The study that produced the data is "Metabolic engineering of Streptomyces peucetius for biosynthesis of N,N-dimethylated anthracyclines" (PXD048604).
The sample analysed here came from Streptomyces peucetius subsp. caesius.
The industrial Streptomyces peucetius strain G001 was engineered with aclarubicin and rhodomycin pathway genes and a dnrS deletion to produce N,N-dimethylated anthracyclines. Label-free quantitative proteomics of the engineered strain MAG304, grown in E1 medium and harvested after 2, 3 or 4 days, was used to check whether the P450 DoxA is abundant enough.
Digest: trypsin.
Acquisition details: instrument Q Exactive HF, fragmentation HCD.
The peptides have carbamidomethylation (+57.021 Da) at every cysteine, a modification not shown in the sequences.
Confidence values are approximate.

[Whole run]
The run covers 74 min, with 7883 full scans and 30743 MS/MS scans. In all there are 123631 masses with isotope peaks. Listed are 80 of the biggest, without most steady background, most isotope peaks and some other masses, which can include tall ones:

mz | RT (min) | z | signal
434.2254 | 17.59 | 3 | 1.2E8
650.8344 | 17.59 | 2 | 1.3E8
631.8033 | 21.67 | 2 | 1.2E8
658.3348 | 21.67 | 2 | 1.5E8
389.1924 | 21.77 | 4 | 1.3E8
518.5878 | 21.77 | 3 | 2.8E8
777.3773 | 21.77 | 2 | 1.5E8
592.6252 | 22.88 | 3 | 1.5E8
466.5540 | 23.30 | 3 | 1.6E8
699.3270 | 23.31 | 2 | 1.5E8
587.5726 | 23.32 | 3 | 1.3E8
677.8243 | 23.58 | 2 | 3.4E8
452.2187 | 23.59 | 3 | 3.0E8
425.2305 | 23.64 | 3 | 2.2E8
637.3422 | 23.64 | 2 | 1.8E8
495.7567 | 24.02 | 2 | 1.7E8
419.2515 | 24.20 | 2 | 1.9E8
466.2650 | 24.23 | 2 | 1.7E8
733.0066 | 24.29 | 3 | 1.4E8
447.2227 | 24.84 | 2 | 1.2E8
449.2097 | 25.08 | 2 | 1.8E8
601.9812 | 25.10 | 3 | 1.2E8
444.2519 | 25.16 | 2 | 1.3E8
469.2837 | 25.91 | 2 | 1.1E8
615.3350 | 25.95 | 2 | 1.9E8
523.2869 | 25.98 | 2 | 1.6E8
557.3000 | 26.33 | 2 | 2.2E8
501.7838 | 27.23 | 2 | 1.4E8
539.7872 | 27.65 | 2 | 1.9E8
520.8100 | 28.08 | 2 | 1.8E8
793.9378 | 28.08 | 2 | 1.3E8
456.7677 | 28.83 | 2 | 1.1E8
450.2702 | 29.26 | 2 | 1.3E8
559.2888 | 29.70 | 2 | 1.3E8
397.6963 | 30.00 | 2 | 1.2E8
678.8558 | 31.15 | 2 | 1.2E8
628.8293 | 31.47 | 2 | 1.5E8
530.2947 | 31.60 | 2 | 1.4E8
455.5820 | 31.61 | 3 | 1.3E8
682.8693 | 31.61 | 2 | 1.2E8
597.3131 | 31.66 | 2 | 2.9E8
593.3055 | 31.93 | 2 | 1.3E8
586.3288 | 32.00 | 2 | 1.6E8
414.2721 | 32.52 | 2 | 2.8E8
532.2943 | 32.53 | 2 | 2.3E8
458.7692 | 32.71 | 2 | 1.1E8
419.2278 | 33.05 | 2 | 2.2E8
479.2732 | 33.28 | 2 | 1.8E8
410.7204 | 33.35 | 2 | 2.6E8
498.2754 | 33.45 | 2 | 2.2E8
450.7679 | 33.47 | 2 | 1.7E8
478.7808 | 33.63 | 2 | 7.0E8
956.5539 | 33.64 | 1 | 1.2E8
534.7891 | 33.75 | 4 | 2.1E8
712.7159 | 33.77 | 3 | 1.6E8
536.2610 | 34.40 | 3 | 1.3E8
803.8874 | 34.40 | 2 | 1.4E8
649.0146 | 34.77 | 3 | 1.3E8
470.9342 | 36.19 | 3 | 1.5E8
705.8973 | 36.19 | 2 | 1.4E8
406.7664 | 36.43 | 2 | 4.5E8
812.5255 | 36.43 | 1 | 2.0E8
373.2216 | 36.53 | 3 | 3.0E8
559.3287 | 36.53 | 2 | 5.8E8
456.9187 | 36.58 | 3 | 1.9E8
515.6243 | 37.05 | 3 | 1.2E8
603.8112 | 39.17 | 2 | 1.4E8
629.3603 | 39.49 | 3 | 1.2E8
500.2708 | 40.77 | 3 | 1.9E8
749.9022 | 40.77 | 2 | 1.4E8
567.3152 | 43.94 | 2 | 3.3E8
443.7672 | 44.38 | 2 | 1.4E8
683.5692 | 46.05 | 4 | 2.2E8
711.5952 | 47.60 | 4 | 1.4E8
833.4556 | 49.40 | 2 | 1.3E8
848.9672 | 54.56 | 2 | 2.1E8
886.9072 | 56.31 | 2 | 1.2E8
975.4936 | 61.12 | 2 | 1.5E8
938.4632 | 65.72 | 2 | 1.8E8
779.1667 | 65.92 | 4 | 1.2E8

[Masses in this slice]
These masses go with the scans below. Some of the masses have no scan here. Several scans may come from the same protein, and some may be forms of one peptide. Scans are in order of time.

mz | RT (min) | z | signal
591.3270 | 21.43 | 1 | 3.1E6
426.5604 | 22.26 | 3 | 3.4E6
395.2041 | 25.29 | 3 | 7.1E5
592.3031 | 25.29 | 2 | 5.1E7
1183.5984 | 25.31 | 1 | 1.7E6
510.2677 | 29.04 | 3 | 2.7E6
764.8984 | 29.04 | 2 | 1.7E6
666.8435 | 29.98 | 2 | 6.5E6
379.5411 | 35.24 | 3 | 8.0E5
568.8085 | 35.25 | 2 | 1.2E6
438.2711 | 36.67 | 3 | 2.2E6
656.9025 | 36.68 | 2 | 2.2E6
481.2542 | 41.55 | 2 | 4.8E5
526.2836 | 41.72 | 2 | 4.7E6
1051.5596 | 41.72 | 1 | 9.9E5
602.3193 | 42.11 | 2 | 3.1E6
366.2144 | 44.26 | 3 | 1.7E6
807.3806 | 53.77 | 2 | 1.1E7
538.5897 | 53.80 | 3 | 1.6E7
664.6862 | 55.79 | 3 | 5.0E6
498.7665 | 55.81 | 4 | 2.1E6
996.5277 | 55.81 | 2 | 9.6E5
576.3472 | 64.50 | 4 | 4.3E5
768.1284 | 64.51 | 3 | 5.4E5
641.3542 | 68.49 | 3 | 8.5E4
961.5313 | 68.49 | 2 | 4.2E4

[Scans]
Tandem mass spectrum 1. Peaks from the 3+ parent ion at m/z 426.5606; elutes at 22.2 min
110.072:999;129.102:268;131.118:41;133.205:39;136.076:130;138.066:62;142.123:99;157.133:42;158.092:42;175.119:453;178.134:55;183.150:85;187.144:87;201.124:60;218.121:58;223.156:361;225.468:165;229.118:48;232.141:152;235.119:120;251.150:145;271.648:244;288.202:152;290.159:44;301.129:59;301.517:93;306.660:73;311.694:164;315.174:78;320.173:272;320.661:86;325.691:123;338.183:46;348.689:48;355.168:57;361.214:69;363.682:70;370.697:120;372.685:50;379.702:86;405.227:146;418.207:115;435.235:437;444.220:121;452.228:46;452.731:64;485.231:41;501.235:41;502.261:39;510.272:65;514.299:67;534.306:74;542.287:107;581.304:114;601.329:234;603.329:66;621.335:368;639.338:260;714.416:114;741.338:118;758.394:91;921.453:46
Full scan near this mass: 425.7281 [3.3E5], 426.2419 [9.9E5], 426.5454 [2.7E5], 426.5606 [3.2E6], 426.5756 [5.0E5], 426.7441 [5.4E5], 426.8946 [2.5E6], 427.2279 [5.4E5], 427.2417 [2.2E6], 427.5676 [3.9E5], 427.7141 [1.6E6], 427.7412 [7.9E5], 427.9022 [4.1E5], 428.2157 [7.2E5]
Plausible peptides:
1. KVEYHSVPYR [0.99]
From: PH domain-containing protein (OGH68_10465, A0ABY6I4H1)
Fragment assignments: y1 175.119 | y2 338.183 | y3 435.235 | y3^2 218.121 | y4 534.306 | y5 621.335 | y6 758.394 | y6^2 379.702 | y7 921.453 | b6^2 372.685 | y1-NH3 158.092 | y2-H2O 320.173 | y3-NH3 418.207 | y5-H2O 603.329 | y6-H2O^2 370.697 | y7-H2O^2 452.228 | b4-H2O 502.261 | b5-NH3^2 320.661 | b6-H2O^2 363.682 | prec^2 639.338 | int. VE-CO 201.124 | int. VE 229.118 | int. YH 301.129 | imm. H 110.072 | imm. Y 136.076

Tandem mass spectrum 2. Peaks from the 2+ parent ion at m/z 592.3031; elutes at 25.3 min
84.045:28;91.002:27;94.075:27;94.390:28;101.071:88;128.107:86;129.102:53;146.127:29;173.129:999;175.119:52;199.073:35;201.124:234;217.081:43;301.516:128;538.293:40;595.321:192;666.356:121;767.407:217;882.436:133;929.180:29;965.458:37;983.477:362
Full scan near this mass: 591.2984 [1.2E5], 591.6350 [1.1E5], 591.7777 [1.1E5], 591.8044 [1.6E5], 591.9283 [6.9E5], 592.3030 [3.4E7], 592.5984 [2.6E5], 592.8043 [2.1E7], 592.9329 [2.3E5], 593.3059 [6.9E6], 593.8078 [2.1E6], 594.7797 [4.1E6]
Plausible peptides:
1. TVTDTAGTVYR [0.99]
Fragment assignments: y1 175.119 | y4 538.293 | y5 595.321 | y6 666.356 | y7 767.407 | y8 882.436 | y9 983.477 | b2 201.124 | y9-H2O 965.458 | a2 173.129 | int. TD-H2O 199.073 | int. TD 217.081

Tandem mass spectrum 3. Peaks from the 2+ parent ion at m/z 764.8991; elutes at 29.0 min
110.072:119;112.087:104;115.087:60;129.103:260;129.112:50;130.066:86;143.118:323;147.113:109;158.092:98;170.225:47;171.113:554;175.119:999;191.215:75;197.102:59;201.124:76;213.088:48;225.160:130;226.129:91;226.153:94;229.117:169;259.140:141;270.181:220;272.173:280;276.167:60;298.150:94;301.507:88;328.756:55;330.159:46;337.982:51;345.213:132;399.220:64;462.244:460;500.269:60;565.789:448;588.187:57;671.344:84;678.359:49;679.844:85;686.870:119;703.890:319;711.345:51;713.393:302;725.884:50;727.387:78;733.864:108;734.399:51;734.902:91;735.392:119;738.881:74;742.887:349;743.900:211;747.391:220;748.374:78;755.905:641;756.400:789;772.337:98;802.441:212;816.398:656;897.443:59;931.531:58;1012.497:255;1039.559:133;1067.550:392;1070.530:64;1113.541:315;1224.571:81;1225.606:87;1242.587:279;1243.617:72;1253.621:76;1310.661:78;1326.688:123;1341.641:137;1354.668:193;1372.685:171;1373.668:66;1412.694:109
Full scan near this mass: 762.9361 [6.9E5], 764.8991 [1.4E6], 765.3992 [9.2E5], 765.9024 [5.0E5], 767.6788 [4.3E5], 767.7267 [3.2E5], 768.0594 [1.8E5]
Plausible peptides:
1. VAVETGRPQEWTR [0.99]
Fragment assignments: y1 175.119 | y2 276.167 | y3 462.244 | y6 816.398 | y9^2 565.789 | y11^2 679.844 | b2 171.113 | b3 270.181 | b4 399.220 | b5 500.269 | b7 713.393 | b10 1067.550 | b11 1253.621 | b12 1354.668 | y1-NH3 158.092 | y2-NH3 259.140 | y8-NH3 1012.497 | y9-NH3 1113.541 | y10-NH3 1242.587 | y11-NH3 1341.641 | y12-NH3 1412.694 | a2 143.118 | int. VE-CO 201.124 | int. VE 229.117 | imm. R-NH3 112.087 | imm. R 129.112

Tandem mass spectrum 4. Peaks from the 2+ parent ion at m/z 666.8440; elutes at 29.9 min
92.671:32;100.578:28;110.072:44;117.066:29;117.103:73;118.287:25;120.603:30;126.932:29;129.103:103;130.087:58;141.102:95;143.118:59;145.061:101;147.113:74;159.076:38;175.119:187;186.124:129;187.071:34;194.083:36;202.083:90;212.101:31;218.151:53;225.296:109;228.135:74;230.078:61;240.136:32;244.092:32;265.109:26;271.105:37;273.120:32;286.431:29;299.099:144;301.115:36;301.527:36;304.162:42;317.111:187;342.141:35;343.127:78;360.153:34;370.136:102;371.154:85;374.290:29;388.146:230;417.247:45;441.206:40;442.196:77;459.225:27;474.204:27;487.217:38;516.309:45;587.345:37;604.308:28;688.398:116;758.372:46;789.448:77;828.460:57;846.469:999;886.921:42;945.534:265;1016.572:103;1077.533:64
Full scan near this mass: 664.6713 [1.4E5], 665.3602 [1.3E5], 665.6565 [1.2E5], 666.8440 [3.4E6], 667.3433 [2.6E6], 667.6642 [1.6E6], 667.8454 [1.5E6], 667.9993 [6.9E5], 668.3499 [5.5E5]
Plausible peptides:
1. SGGDAVGTTAVIER [0.99]
Fragment assignments: y1 175.119 | y2 304.162 | y3 417.247 | y4 516.309 | y5 587.345 | y6 688.398 | y7 789.448 | y8 846.469 | y9 945.534 | y10 1016.572 | b2 145.061 | b3 202.083 | b4 317.111 | b5 388.146 | b6 487.217 | y8-H2O 828.460 | b4-H2O 299.099 | b5-H2O 370.136 | a2 117.066 | a5 360.153 | int. GT 159.076 | int. DA 187.071 | int. AVG 228.135 | int. GGD 230.078 | int. GDA 244.092 | int. GGDA 301.115

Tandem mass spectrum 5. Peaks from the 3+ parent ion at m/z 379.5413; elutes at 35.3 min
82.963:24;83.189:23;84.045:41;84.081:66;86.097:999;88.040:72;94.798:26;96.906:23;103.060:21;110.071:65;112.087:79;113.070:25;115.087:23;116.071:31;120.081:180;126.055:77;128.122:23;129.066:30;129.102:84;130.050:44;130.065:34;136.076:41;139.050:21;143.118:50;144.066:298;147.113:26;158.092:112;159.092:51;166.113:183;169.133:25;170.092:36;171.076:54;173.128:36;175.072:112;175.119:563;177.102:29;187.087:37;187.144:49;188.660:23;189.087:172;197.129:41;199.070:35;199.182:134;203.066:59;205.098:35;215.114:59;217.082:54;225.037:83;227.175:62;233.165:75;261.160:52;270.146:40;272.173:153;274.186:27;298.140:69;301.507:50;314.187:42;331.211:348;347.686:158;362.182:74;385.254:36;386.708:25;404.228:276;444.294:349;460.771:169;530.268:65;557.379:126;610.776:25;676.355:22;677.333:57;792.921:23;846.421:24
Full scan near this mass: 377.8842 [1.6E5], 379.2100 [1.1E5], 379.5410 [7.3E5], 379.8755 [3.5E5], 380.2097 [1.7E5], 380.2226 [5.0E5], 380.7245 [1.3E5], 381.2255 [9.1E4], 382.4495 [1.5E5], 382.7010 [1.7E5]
Plausible peptides:
1. DTILFTDRR [0.98]
From: PH domain-containing protein (OGH68_10465, A0ABY6I4H1)
Fragment assignments: y1 175.119 | y2^2 166.113 | y5^2 347.686 | y6^2 404.228 | y7^2 460.771 | b2 217.082 | y1-NH3 158.092 | y3-NH3^2 215.114 | y4-NH3 530.268 | y5-H2O 676.355 | y5-NH3 677.333 | b2-H2O 199.070 | a1 88.040 | a2 189.087 | int. IL-CO 199.182 | int. IL 227.175 | int. LF-CO 233.165 | int. LF 261.160 | imm. L/I 86.097 | imm. R-NH3 112.087 | imm. F 120.081

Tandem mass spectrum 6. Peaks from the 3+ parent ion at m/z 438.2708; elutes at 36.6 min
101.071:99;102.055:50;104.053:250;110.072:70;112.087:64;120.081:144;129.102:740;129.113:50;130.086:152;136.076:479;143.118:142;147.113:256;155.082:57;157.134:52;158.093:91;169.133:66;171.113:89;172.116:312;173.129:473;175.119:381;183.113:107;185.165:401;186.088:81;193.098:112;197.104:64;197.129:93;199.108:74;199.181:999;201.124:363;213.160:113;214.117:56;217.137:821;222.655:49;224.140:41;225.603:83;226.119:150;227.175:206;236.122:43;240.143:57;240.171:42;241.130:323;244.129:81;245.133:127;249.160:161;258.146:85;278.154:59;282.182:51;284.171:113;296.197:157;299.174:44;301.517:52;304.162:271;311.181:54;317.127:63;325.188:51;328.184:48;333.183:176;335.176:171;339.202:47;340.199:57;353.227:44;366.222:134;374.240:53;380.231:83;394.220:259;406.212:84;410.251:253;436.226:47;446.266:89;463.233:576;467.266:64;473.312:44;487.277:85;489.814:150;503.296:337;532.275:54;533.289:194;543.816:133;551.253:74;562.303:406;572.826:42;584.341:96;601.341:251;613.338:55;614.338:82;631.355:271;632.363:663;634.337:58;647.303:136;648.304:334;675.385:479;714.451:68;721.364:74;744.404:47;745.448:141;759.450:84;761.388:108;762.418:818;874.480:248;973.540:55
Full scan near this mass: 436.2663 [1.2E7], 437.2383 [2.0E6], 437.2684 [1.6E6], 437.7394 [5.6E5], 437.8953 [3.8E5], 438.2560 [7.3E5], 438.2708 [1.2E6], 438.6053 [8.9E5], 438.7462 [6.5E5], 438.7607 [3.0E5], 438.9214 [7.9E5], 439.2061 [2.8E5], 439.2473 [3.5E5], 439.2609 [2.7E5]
Plausible peptides:
1. LILVDKQGITGR [0.99]
From: PH domain-containing protein (OGH68_10465, A0ABY6I4H1)
Fragment assignments: y1 175.119 | y3 333.183 | y4 446.266 | y5 503.296 | y6 631.355 | y7 759.450 | y7^2 380.231 | y8 874.480 | y9 973.540 | y9^2 487.277 | y9^3 325.188 | y10^2 543.816 | b2 227.175 | y1-NH3 158.093 | y6-H2O 613.338 | y6-NH3 614.338 | a2 199.181 | imm. Q 101.071 | imm. R-NH3 112.087 | imm. R 129.113

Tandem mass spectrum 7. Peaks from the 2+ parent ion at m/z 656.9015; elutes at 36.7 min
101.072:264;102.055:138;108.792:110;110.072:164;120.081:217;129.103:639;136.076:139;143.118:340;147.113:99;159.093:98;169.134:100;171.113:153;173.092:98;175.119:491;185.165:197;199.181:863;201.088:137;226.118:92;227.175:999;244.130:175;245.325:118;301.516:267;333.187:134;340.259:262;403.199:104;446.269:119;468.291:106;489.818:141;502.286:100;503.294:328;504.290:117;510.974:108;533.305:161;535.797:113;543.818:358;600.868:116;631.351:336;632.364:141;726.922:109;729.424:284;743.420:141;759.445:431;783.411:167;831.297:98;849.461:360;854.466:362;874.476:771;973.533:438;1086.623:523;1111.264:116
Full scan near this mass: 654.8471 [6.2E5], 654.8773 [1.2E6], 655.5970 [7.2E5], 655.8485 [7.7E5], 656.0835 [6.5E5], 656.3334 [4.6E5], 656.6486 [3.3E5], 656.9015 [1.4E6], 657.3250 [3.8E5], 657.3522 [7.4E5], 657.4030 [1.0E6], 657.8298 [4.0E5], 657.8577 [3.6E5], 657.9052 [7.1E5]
Same neutral mass as scan 6, at another charge and at about the same time. The peaks in common include that scan's y3, y4, y5, y6, y7, y8, y9 and y10^2.
Plausible peptides:
1. LILVDKQGITGR [0.99]
From: PH domain-containing protein (OGH68_10465, A0ABY6I4H1)
Fragment assignments: y1 175.119 | y3 333.187 | y4 446.269 | y5 503.294 | y6 631.351 | y7 759.445 | y8 874.476 | y9 973.533 | y10 1086.623 | y10^2 543.818 | b2 227.175 | b3 340.259 | a2 199.181 | int. GI-CO 143.118 | int. GI 171.113 | int. DK 244.130 | imm. Q 101.072

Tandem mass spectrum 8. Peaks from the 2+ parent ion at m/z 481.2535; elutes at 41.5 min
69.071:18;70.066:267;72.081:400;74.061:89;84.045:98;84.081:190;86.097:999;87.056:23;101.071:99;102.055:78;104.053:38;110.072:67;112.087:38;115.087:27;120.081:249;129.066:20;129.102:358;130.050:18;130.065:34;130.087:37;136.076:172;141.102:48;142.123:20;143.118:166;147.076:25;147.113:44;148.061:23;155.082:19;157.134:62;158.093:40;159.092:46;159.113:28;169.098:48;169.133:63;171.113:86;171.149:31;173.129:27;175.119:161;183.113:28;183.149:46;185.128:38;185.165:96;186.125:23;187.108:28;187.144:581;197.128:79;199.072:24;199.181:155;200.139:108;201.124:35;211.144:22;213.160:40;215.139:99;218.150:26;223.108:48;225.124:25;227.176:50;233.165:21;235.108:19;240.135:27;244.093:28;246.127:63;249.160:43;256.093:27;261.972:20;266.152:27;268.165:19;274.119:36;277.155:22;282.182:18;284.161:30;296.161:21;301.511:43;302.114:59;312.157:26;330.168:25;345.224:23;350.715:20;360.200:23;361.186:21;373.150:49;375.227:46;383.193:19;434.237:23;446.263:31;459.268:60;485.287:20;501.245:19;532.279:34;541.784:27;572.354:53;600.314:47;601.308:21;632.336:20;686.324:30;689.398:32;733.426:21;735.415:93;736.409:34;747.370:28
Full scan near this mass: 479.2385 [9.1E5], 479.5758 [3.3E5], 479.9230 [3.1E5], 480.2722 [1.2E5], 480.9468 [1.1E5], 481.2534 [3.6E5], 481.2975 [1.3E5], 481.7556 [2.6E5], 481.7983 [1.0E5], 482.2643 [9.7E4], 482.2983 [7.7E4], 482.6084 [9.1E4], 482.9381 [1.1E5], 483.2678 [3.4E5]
Plausible peptides:
1. TLDWAKVE [0.95]
Fragment assignments: y1 148.061 | y3 375.227 | y4 446.263 | y5 632.336 | y6 747.370 | b2 215.139 | b3 330.168 | y1-H2O 130.050 | b2-H2O 197.128 | b3-H2O 312.157 | a1 74.061 | a2 187.144 | int. DWA 373.150 | int. WAKV 485.287 | int. DWAK 501.245 | imm. V 72.081 | imm. E-H2O 84.045 | imm. K-NH3 84.081 | imm. L/I 86.097 | imm. E 102.055 | imm. W 159.092

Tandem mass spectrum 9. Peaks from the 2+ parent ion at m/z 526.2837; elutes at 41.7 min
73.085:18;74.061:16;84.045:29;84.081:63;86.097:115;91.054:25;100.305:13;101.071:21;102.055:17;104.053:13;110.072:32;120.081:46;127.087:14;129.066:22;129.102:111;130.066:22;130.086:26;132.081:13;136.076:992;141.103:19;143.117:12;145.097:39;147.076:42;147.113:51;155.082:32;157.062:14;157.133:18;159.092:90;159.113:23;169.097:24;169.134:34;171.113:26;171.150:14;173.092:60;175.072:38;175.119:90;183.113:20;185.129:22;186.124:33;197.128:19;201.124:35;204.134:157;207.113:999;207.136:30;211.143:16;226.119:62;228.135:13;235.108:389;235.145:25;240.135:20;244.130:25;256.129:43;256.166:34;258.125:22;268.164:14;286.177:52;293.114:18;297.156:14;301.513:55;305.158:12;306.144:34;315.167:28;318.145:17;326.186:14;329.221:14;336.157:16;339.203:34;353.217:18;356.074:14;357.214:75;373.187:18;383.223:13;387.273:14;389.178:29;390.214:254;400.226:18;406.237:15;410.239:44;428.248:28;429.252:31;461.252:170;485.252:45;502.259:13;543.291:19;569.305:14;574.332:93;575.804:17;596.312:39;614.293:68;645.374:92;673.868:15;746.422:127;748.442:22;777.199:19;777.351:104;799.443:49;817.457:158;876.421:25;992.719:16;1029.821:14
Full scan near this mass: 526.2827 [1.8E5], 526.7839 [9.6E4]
Plausible peptides:
1. AYATALAWGK [0.99]
Fragment assignments: y1 147.113 | y2 204.134 | y3 390.214 | y4 461.252 | y5 574.332 | y6 645.374 | y7 746.422 | y8 817.457 | b2 235.108 | b3 306.144 | y1-H2O 129.102 | y1-NH3 130.086 | y2-H2O 186.124 | y3-NH3 373.187 | y8-H2O 799.443 | y8-H2O^2 400.226 | b4-H2O 389.178 | a2 207.113 | int. AT-CO 145.097 | int. AT-H2O 155.082 | int. AL-CO 157.133 | int. AT 173.092 | int. AL 185.129 | int. ATA-H2O 226.119 | int. ATA 244.130 | int. ALA 256.166 | int. AW 258.125 | int. TAL-H2O 268.164 | int. TAL 286.177 | int. YAT-H2O 318.145 | int. YAT 336.157 | int. ATAL 357.214 | imm. T 74.061 | imm. K-NH3 84.081 | imm. L/I 86.097 | imm. Y 136.076 | imm. W 159.092

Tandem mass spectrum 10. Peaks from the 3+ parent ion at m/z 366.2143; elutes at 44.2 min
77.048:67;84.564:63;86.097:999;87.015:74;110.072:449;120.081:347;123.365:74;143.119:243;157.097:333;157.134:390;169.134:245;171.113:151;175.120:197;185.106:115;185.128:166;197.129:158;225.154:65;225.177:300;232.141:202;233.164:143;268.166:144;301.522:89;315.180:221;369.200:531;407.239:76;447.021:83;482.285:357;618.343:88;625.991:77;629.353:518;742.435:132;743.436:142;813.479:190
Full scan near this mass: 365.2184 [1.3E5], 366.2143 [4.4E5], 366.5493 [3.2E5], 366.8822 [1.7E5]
Plausible peptides:
1. SPVALFLHGR [0.99]
Fragment assignments: y1 175.120 | y2 232.141 | y3 369.200 | y3^2 185.106 | y4 482.285 | y5 629.353 | y5^2 315.180 | y6 742.435 | y7 813.479 | y7^2 407.239 | a2 157.097 | int. VA-CO 143.119 | int. AL-CO 157.134 | int. PV-CO 169.134 | int. VA 171.113 | int. AL 185.128 | int. PV 197.129 | int. PVA 268.166 | imm. L/I 86.097 | imm. H 110.072 | imm. F 120.081

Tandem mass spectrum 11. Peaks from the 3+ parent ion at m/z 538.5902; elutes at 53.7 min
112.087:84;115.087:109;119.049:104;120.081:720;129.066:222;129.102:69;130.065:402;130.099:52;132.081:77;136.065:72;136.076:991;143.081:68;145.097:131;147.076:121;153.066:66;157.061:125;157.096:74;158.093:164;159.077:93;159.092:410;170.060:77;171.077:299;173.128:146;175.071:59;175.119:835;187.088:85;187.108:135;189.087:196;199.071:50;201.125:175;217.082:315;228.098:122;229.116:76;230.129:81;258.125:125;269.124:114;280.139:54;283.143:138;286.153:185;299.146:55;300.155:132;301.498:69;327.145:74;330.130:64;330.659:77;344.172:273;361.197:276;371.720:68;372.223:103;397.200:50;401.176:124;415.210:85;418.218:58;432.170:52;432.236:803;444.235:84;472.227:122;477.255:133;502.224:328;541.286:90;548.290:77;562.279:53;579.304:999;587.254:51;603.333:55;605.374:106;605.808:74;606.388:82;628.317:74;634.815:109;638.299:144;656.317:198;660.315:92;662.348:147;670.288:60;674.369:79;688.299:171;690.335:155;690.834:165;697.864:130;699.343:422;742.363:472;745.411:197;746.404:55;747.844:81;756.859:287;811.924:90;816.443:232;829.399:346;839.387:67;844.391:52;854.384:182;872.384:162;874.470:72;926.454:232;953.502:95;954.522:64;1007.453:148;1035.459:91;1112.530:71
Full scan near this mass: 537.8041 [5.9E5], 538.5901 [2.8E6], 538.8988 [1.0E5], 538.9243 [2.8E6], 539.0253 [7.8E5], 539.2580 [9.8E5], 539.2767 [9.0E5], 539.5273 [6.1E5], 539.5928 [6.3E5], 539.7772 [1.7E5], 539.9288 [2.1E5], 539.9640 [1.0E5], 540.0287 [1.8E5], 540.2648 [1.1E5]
Plausible peptides:
1. TDERWPSYFAWR [0.99]
Fragment assignments: y1 175.119 | y2 361.197 | y3 432.236 | y4 579.304 | y5 742.363 | y6 829.399 | y6^2 415.210 | y7 926.454 | y8 1112.530 | y9^2 634.815 | y10^2 699.343 | y11^2 756.859 | b2 217.082 | b4 502.224 | b5 688.299 | b7 872.384 | b8 1035.459 | y1-NH3 158.093 | y2-NH3 344.172 | y4-NH3 562.279 | y10-H2O^2 690.335 | y10-NH3^2 690.834 | y11-H2O^2 747.844 | b2-H2O 199.071 | b5-H2O 670.288 | b7-H2O 854.384 | a2 189.087 | a7 844.391 | a8 1007.453 | int. AW-CO 230.129 | int. AW 258.125 | int. ER 286.153 | int. DER 401.176 | int. ERW 472.227 | int. DERW 587.254 | imm. R-NH3 112.087 | imm. F 120.081 | imm. Y 136.076 | imm. W 159.092
Apparently also in the isolation window: SSAADVDLALDAAHAAAGKWGR, charge 4, m/z 539.03; its peaks: b2 175.071 | y3 418.218 | b5 432.170 | y5 603.333 | y6 674.369 | y7 745.411 | y8 816.443 | y9 953.502

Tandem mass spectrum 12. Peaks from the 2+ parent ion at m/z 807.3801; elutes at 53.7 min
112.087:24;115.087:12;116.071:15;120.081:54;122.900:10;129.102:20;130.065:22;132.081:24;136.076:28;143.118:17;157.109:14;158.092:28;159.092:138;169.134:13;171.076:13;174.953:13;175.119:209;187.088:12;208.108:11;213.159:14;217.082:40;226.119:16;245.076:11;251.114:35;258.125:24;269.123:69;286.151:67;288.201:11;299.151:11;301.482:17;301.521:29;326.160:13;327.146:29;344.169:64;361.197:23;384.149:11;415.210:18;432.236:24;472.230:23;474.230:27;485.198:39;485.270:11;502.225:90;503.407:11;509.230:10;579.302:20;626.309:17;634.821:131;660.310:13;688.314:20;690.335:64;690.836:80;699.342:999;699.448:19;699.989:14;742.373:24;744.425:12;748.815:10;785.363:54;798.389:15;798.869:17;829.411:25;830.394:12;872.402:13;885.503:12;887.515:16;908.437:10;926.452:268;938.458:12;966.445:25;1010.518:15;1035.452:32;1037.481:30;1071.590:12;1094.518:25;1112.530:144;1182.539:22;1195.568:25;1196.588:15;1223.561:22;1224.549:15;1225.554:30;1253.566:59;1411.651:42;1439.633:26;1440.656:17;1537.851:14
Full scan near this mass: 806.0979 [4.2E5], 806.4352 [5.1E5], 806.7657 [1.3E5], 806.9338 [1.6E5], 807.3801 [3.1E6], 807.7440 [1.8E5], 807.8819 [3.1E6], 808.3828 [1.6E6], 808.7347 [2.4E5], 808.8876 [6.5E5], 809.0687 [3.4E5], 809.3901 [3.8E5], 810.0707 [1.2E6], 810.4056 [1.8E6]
The same neutral mass as scan 11, at another charge and at about the same time. Recurring here: that scan's y4, y5, y6, y6^2, y7, y8, y9^2 and y10^2.
Plausible peptides:
1. TDERWPSYFAWR [0.99]
Fragment assignments: y1 175.119 | y2 361.197 | y3 432.236 | y4 579.302 | y5 742.373 | y6 829.411 | y6^2 415.210 | y7 926.452 | y8 1112.530 | y9^2 634.821 | y10^2 699.342 | b2 217.082 | b4 502.225 | b5 688.314 | b6 785.363 | b7 872.402 | b8 1035.452 | b9 1182.539 | b10 1253.566 | b11 1439.633 | y1-H2O 157.109 | y1-NH3 158.092 | y2-NH3 344.169 | y7-H2O 908.437 | y8-H2O 1094.518 | y9-NH3^2 626.309 | y10-H2O^2 690.335 | y10-NH3^2 690.836 | b4-NH3 485.198 | b8-H2O^2 509.230 | a4 474.230 | a5 660.310 | a11 1411.651 | prec-H2O^2 798.389 | prec-NH3^2 798.869 | int. DE 245.076 | int. AW 258.125 | int. ER 286.151 | int. ERW 472.230 | imm. R-NH3 112.087 | imm. F 120.081 | imm. Y 136.076 | imm. W 159.092

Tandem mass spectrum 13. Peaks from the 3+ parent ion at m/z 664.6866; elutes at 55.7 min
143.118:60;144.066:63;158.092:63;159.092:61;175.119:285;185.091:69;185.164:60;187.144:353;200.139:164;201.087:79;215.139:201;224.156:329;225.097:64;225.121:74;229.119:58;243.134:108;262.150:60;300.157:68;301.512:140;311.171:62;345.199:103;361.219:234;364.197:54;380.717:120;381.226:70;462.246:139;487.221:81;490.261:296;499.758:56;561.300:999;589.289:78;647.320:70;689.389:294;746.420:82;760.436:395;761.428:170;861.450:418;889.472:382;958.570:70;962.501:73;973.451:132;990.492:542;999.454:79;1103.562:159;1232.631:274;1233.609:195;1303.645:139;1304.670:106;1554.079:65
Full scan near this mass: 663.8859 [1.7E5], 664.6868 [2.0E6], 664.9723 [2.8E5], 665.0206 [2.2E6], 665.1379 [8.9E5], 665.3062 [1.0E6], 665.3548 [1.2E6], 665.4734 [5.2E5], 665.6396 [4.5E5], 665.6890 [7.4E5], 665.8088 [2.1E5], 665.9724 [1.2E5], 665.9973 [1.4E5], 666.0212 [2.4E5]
Plausible peptides:
1. TIDRFLDELEAKAEVSR [0.99]
Fragment assignments: y1 175.119 | y2 262.150 | y3 361.219 | y4 490.261 | y5 561.300 | y6 689.389 | y6^2 345.199 | y7 760.436 | y7^2 380.717 | y8 889.472 | b2 215.139 | b6 746.420 | b7 861.450 | b8 990.492 | b9 1103.562 | b10 1232.631 | b11 1303.645 | y1-NH3 158.092 | b8-NH3 973.451 | a2 187.144 | int. AK 200.139 | int. EA 201.087 | int. EL-H2O 225.121 | int. ID 229.119 | int. EL 243.134 | int. AEV 300.157

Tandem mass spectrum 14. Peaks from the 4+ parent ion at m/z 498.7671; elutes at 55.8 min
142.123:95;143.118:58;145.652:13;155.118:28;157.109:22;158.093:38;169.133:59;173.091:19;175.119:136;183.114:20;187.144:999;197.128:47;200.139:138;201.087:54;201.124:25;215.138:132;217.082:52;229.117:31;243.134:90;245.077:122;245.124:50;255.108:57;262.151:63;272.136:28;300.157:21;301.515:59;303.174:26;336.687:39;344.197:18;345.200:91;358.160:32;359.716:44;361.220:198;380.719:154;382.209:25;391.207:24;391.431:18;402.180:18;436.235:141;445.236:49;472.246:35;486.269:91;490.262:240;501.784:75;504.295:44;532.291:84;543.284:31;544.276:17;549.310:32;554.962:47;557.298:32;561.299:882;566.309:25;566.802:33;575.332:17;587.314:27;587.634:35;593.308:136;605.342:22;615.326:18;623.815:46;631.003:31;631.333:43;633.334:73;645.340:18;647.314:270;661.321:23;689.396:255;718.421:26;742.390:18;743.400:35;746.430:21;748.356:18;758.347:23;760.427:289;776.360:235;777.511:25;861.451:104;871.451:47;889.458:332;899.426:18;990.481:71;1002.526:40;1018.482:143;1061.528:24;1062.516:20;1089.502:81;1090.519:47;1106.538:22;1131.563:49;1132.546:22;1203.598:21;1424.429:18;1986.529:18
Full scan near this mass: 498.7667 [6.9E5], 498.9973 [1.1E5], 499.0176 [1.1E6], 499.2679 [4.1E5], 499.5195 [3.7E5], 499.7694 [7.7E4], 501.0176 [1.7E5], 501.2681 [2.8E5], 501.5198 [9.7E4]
The same neutral mass as scan 13, at another charge and at about the same time. Recurring here: that scan's y3, y4, y5, y6, y6^2, y7, y7^2 and y8.
Plausible peptides:
1. TIDRFLDELEAKAEVSR [0.99]
Fragment assignments: y1 175.119 | y2 262.151 | y3 361.220 | y4 490.262 | y5 561.299 | y6 689.396 | y6^2 345.200 | y7 760.427 | y7^2 380.719 | y8 889.458 | y8^2 445.236 | y9^2 501.784 | y10^2 566.309 | y11^2 623.815 | y14^3 554.962 | y15^3 593.308 | y16^3 631.003 | b2 215.138 | b4 486.269 | b5 633.334 | b6 746.430 | b7 861.451 | b8 990.481 | y1-H2O 157.109 | y1-NH3 158.093 | y2-NH3 245.124 | y3-NH3 344.197 | y4-H2O 472.246 | y5-H2O 543.284 | y5-NH3 544.276 | y6-NH3^2 336.687 | y7-NH3 743.400 | y8-H2O 871.451 | y8-H2O^2 436.235 | y10-H2O^2 557.298 | b2-H2O 197.128 | b5-H2O 615.326 | a2 187.144 | a5 605.342 | a6 718.421 | int. EA-CO 173.091 | int. AK 200.139 | int. EA 201.087 | int. ID-CO 201.124 | int. DE-CO 217.082 | int. ID 229.117 | int. EL 243.134 | int. DE 245.077 | int. DR 272.136 | int. AEV 300.157 | int. LDE 358.160 | int. IDRF 532.291 | y16^3 isotope 631.333

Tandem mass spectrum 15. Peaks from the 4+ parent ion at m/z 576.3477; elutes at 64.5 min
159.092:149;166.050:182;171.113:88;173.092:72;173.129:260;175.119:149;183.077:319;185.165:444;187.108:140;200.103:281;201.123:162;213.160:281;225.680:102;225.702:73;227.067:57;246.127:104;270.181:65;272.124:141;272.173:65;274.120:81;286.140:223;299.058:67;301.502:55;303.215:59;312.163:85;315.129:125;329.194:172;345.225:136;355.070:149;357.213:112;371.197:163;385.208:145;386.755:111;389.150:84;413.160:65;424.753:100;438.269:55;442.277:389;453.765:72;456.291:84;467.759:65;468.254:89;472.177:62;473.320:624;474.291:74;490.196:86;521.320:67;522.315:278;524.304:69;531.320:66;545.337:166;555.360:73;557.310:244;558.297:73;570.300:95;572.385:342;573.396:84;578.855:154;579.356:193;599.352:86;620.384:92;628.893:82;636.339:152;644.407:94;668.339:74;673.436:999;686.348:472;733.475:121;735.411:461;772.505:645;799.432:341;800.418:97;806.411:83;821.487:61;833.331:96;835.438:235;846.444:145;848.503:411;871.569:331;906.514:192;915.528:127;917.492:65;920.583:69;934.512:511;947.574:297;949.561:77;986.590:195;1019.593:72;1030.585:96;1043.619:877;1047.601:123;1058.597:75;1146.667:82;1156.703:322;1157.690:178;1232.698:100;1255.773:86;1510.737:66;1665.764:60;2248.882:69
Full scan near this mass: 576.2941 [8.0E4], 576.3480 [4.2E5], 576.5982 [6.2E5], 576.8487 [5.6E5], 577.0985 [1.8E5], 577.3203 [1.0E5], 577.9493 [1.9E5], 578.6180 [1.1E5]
Plausible peptides:
1. AQDVRPPAVIVIGDVVTVGLRK [0.99]
Fragment assignments: y2 303.215 | y4 473.320 | y5 572.385 | y6 673.436 | y7 772.505 | y7^2 386.755 | y8 871.569 | y9 986.590 | y10 1043.619 | y10^2 522.315 | y11 1156.703 | y11^2 578.855 | y12 1255.773 | b2 200.103 | b3 315.129 | b5 570.300 | b8 835.438 | b9 934.512 | b9^2 467.759 | b10 1047.601 | b10^2 524.304 | b11 1146.667 | b18^2 915.528 | y4-NH3 456.291 | y5-NH3 555.360 | b2-NH3 183.077 | b9-NH3 917.492 | b18-H2O^2 906.514 | a10 1019.593 | int. AV 171.113 | int. VT-CO 173.129 | int. VI-CO 185.165 | int. VT 201.123 | int. VI 213.160 | int. VIG 270.181 | int. GDV 272.124 | int. IGD 286.140 | int. VTVG 357.213 | int. VIGD 385.208 | int. DVRP 468.254 | y11^2 isotope 579.356

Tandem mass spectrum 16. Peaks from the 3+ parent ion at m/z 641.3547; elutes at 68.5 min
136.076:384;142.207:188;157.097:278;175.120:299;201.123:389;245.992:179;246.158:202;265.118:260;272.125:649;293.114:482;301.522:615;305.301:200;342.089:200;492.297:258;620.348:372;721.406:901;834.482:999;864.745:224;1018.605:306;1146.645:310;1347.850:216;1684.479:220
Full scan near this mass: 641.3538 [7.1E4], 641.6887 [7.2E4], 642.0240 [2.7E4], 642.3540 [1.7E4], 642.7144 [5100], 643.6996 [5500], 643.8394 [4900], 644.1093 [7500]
Plausible peptides:
1. GVDIYEVQAILTQFVAR [0.99]
From: PH domain-containing protein (OGH68_10465, A0ABY6I4H1)
Fragment assignments: y1 175.120 | y2 246.158 | y4 492.297 | y5 620.348 | y6 721.406 | y7 834.482 | y9 1018.605 | y10 1146.645 | b2 157.097 | b3 272.125 | int. YE-CO 265.118 | int. YE 293.114 | imm. Y 136.076

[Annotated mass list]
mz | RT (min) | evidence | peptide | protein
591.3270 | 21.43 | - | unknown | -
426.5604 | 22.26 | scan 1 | KVEYHSVPYR | PH domain-containing protein (A0ABY6I4H1)
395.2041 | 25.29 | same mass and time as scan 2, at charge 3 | TVTDTAGTVYR | -
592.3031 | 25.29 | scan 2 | TVTDTAGTVYR | -
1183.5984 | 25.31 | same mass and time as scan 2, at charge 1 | TVTDTAGTVYR | -
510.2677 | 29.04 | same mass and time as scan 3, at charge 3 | VAVETGRPQEWTR | -
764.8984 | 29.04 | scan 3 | VAVETGRPQEWTR | -
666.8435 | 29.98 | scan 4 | SGGDAVGTTAVIER | -
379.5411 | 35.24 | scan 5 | DTILFTDRR | PH domain-containing protein (A0ABY6I4H1)
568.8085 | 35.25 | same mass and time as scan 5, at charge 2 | DTILFTDRR | PH domain-containing protein (A0ABY6I4H1)
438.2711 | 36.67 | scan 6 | LILVDKQGITGR | PH domain-containing protein (A0ABY6I4H1)
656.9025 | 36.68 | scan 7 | LILVDKQGITGR | PH domain-containing protein (A0ABY6I4H1)
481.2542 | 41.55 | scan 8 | TLDWAKVE | -
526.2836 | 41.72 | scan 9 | AYATALAWGK | -
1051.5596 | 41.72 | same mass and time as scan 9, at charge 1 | AYATALAWGK | -
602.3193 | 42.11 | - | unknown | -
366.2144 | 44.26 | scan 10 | SPVALFLHGR | -
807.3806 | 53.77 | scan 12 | TDERWPSYFAWR | -
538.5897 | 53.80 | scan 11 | TDERWPSYFAWR | -
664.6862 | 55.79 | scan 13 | TIDRFLDELEAKAEVSR | -
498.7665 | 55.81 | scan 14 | TIDRFLDELEAKAEVSR | -
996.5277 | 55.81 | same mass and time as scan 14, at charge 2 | TIDRFLDELEAKAEVSR | -
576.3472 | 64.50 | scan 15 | AQDVRPPAVIVIGDVVTVGLRK | -
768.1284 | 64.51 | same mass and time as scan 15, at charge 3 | AQDVRPPAVIVIGDVVTVGLRK | -
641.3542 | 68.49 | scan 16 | GVDIYEVQAILTQFVAR | PH domain-containing protein (A0ABY6I4H1)
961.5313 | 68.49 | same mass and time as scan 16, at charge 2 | GVDIYEVQAILTQFVAR | PH domain-containing protein (A0ABY6I4H1)

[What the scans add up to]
- Scans 1, 5, 6, 7 and 16: 4 peptides of PH domain-containing protein (OGH68_10465, A0ABY6I4H1). These scans cover residues 38-68 and 105-121 of its 121 residues.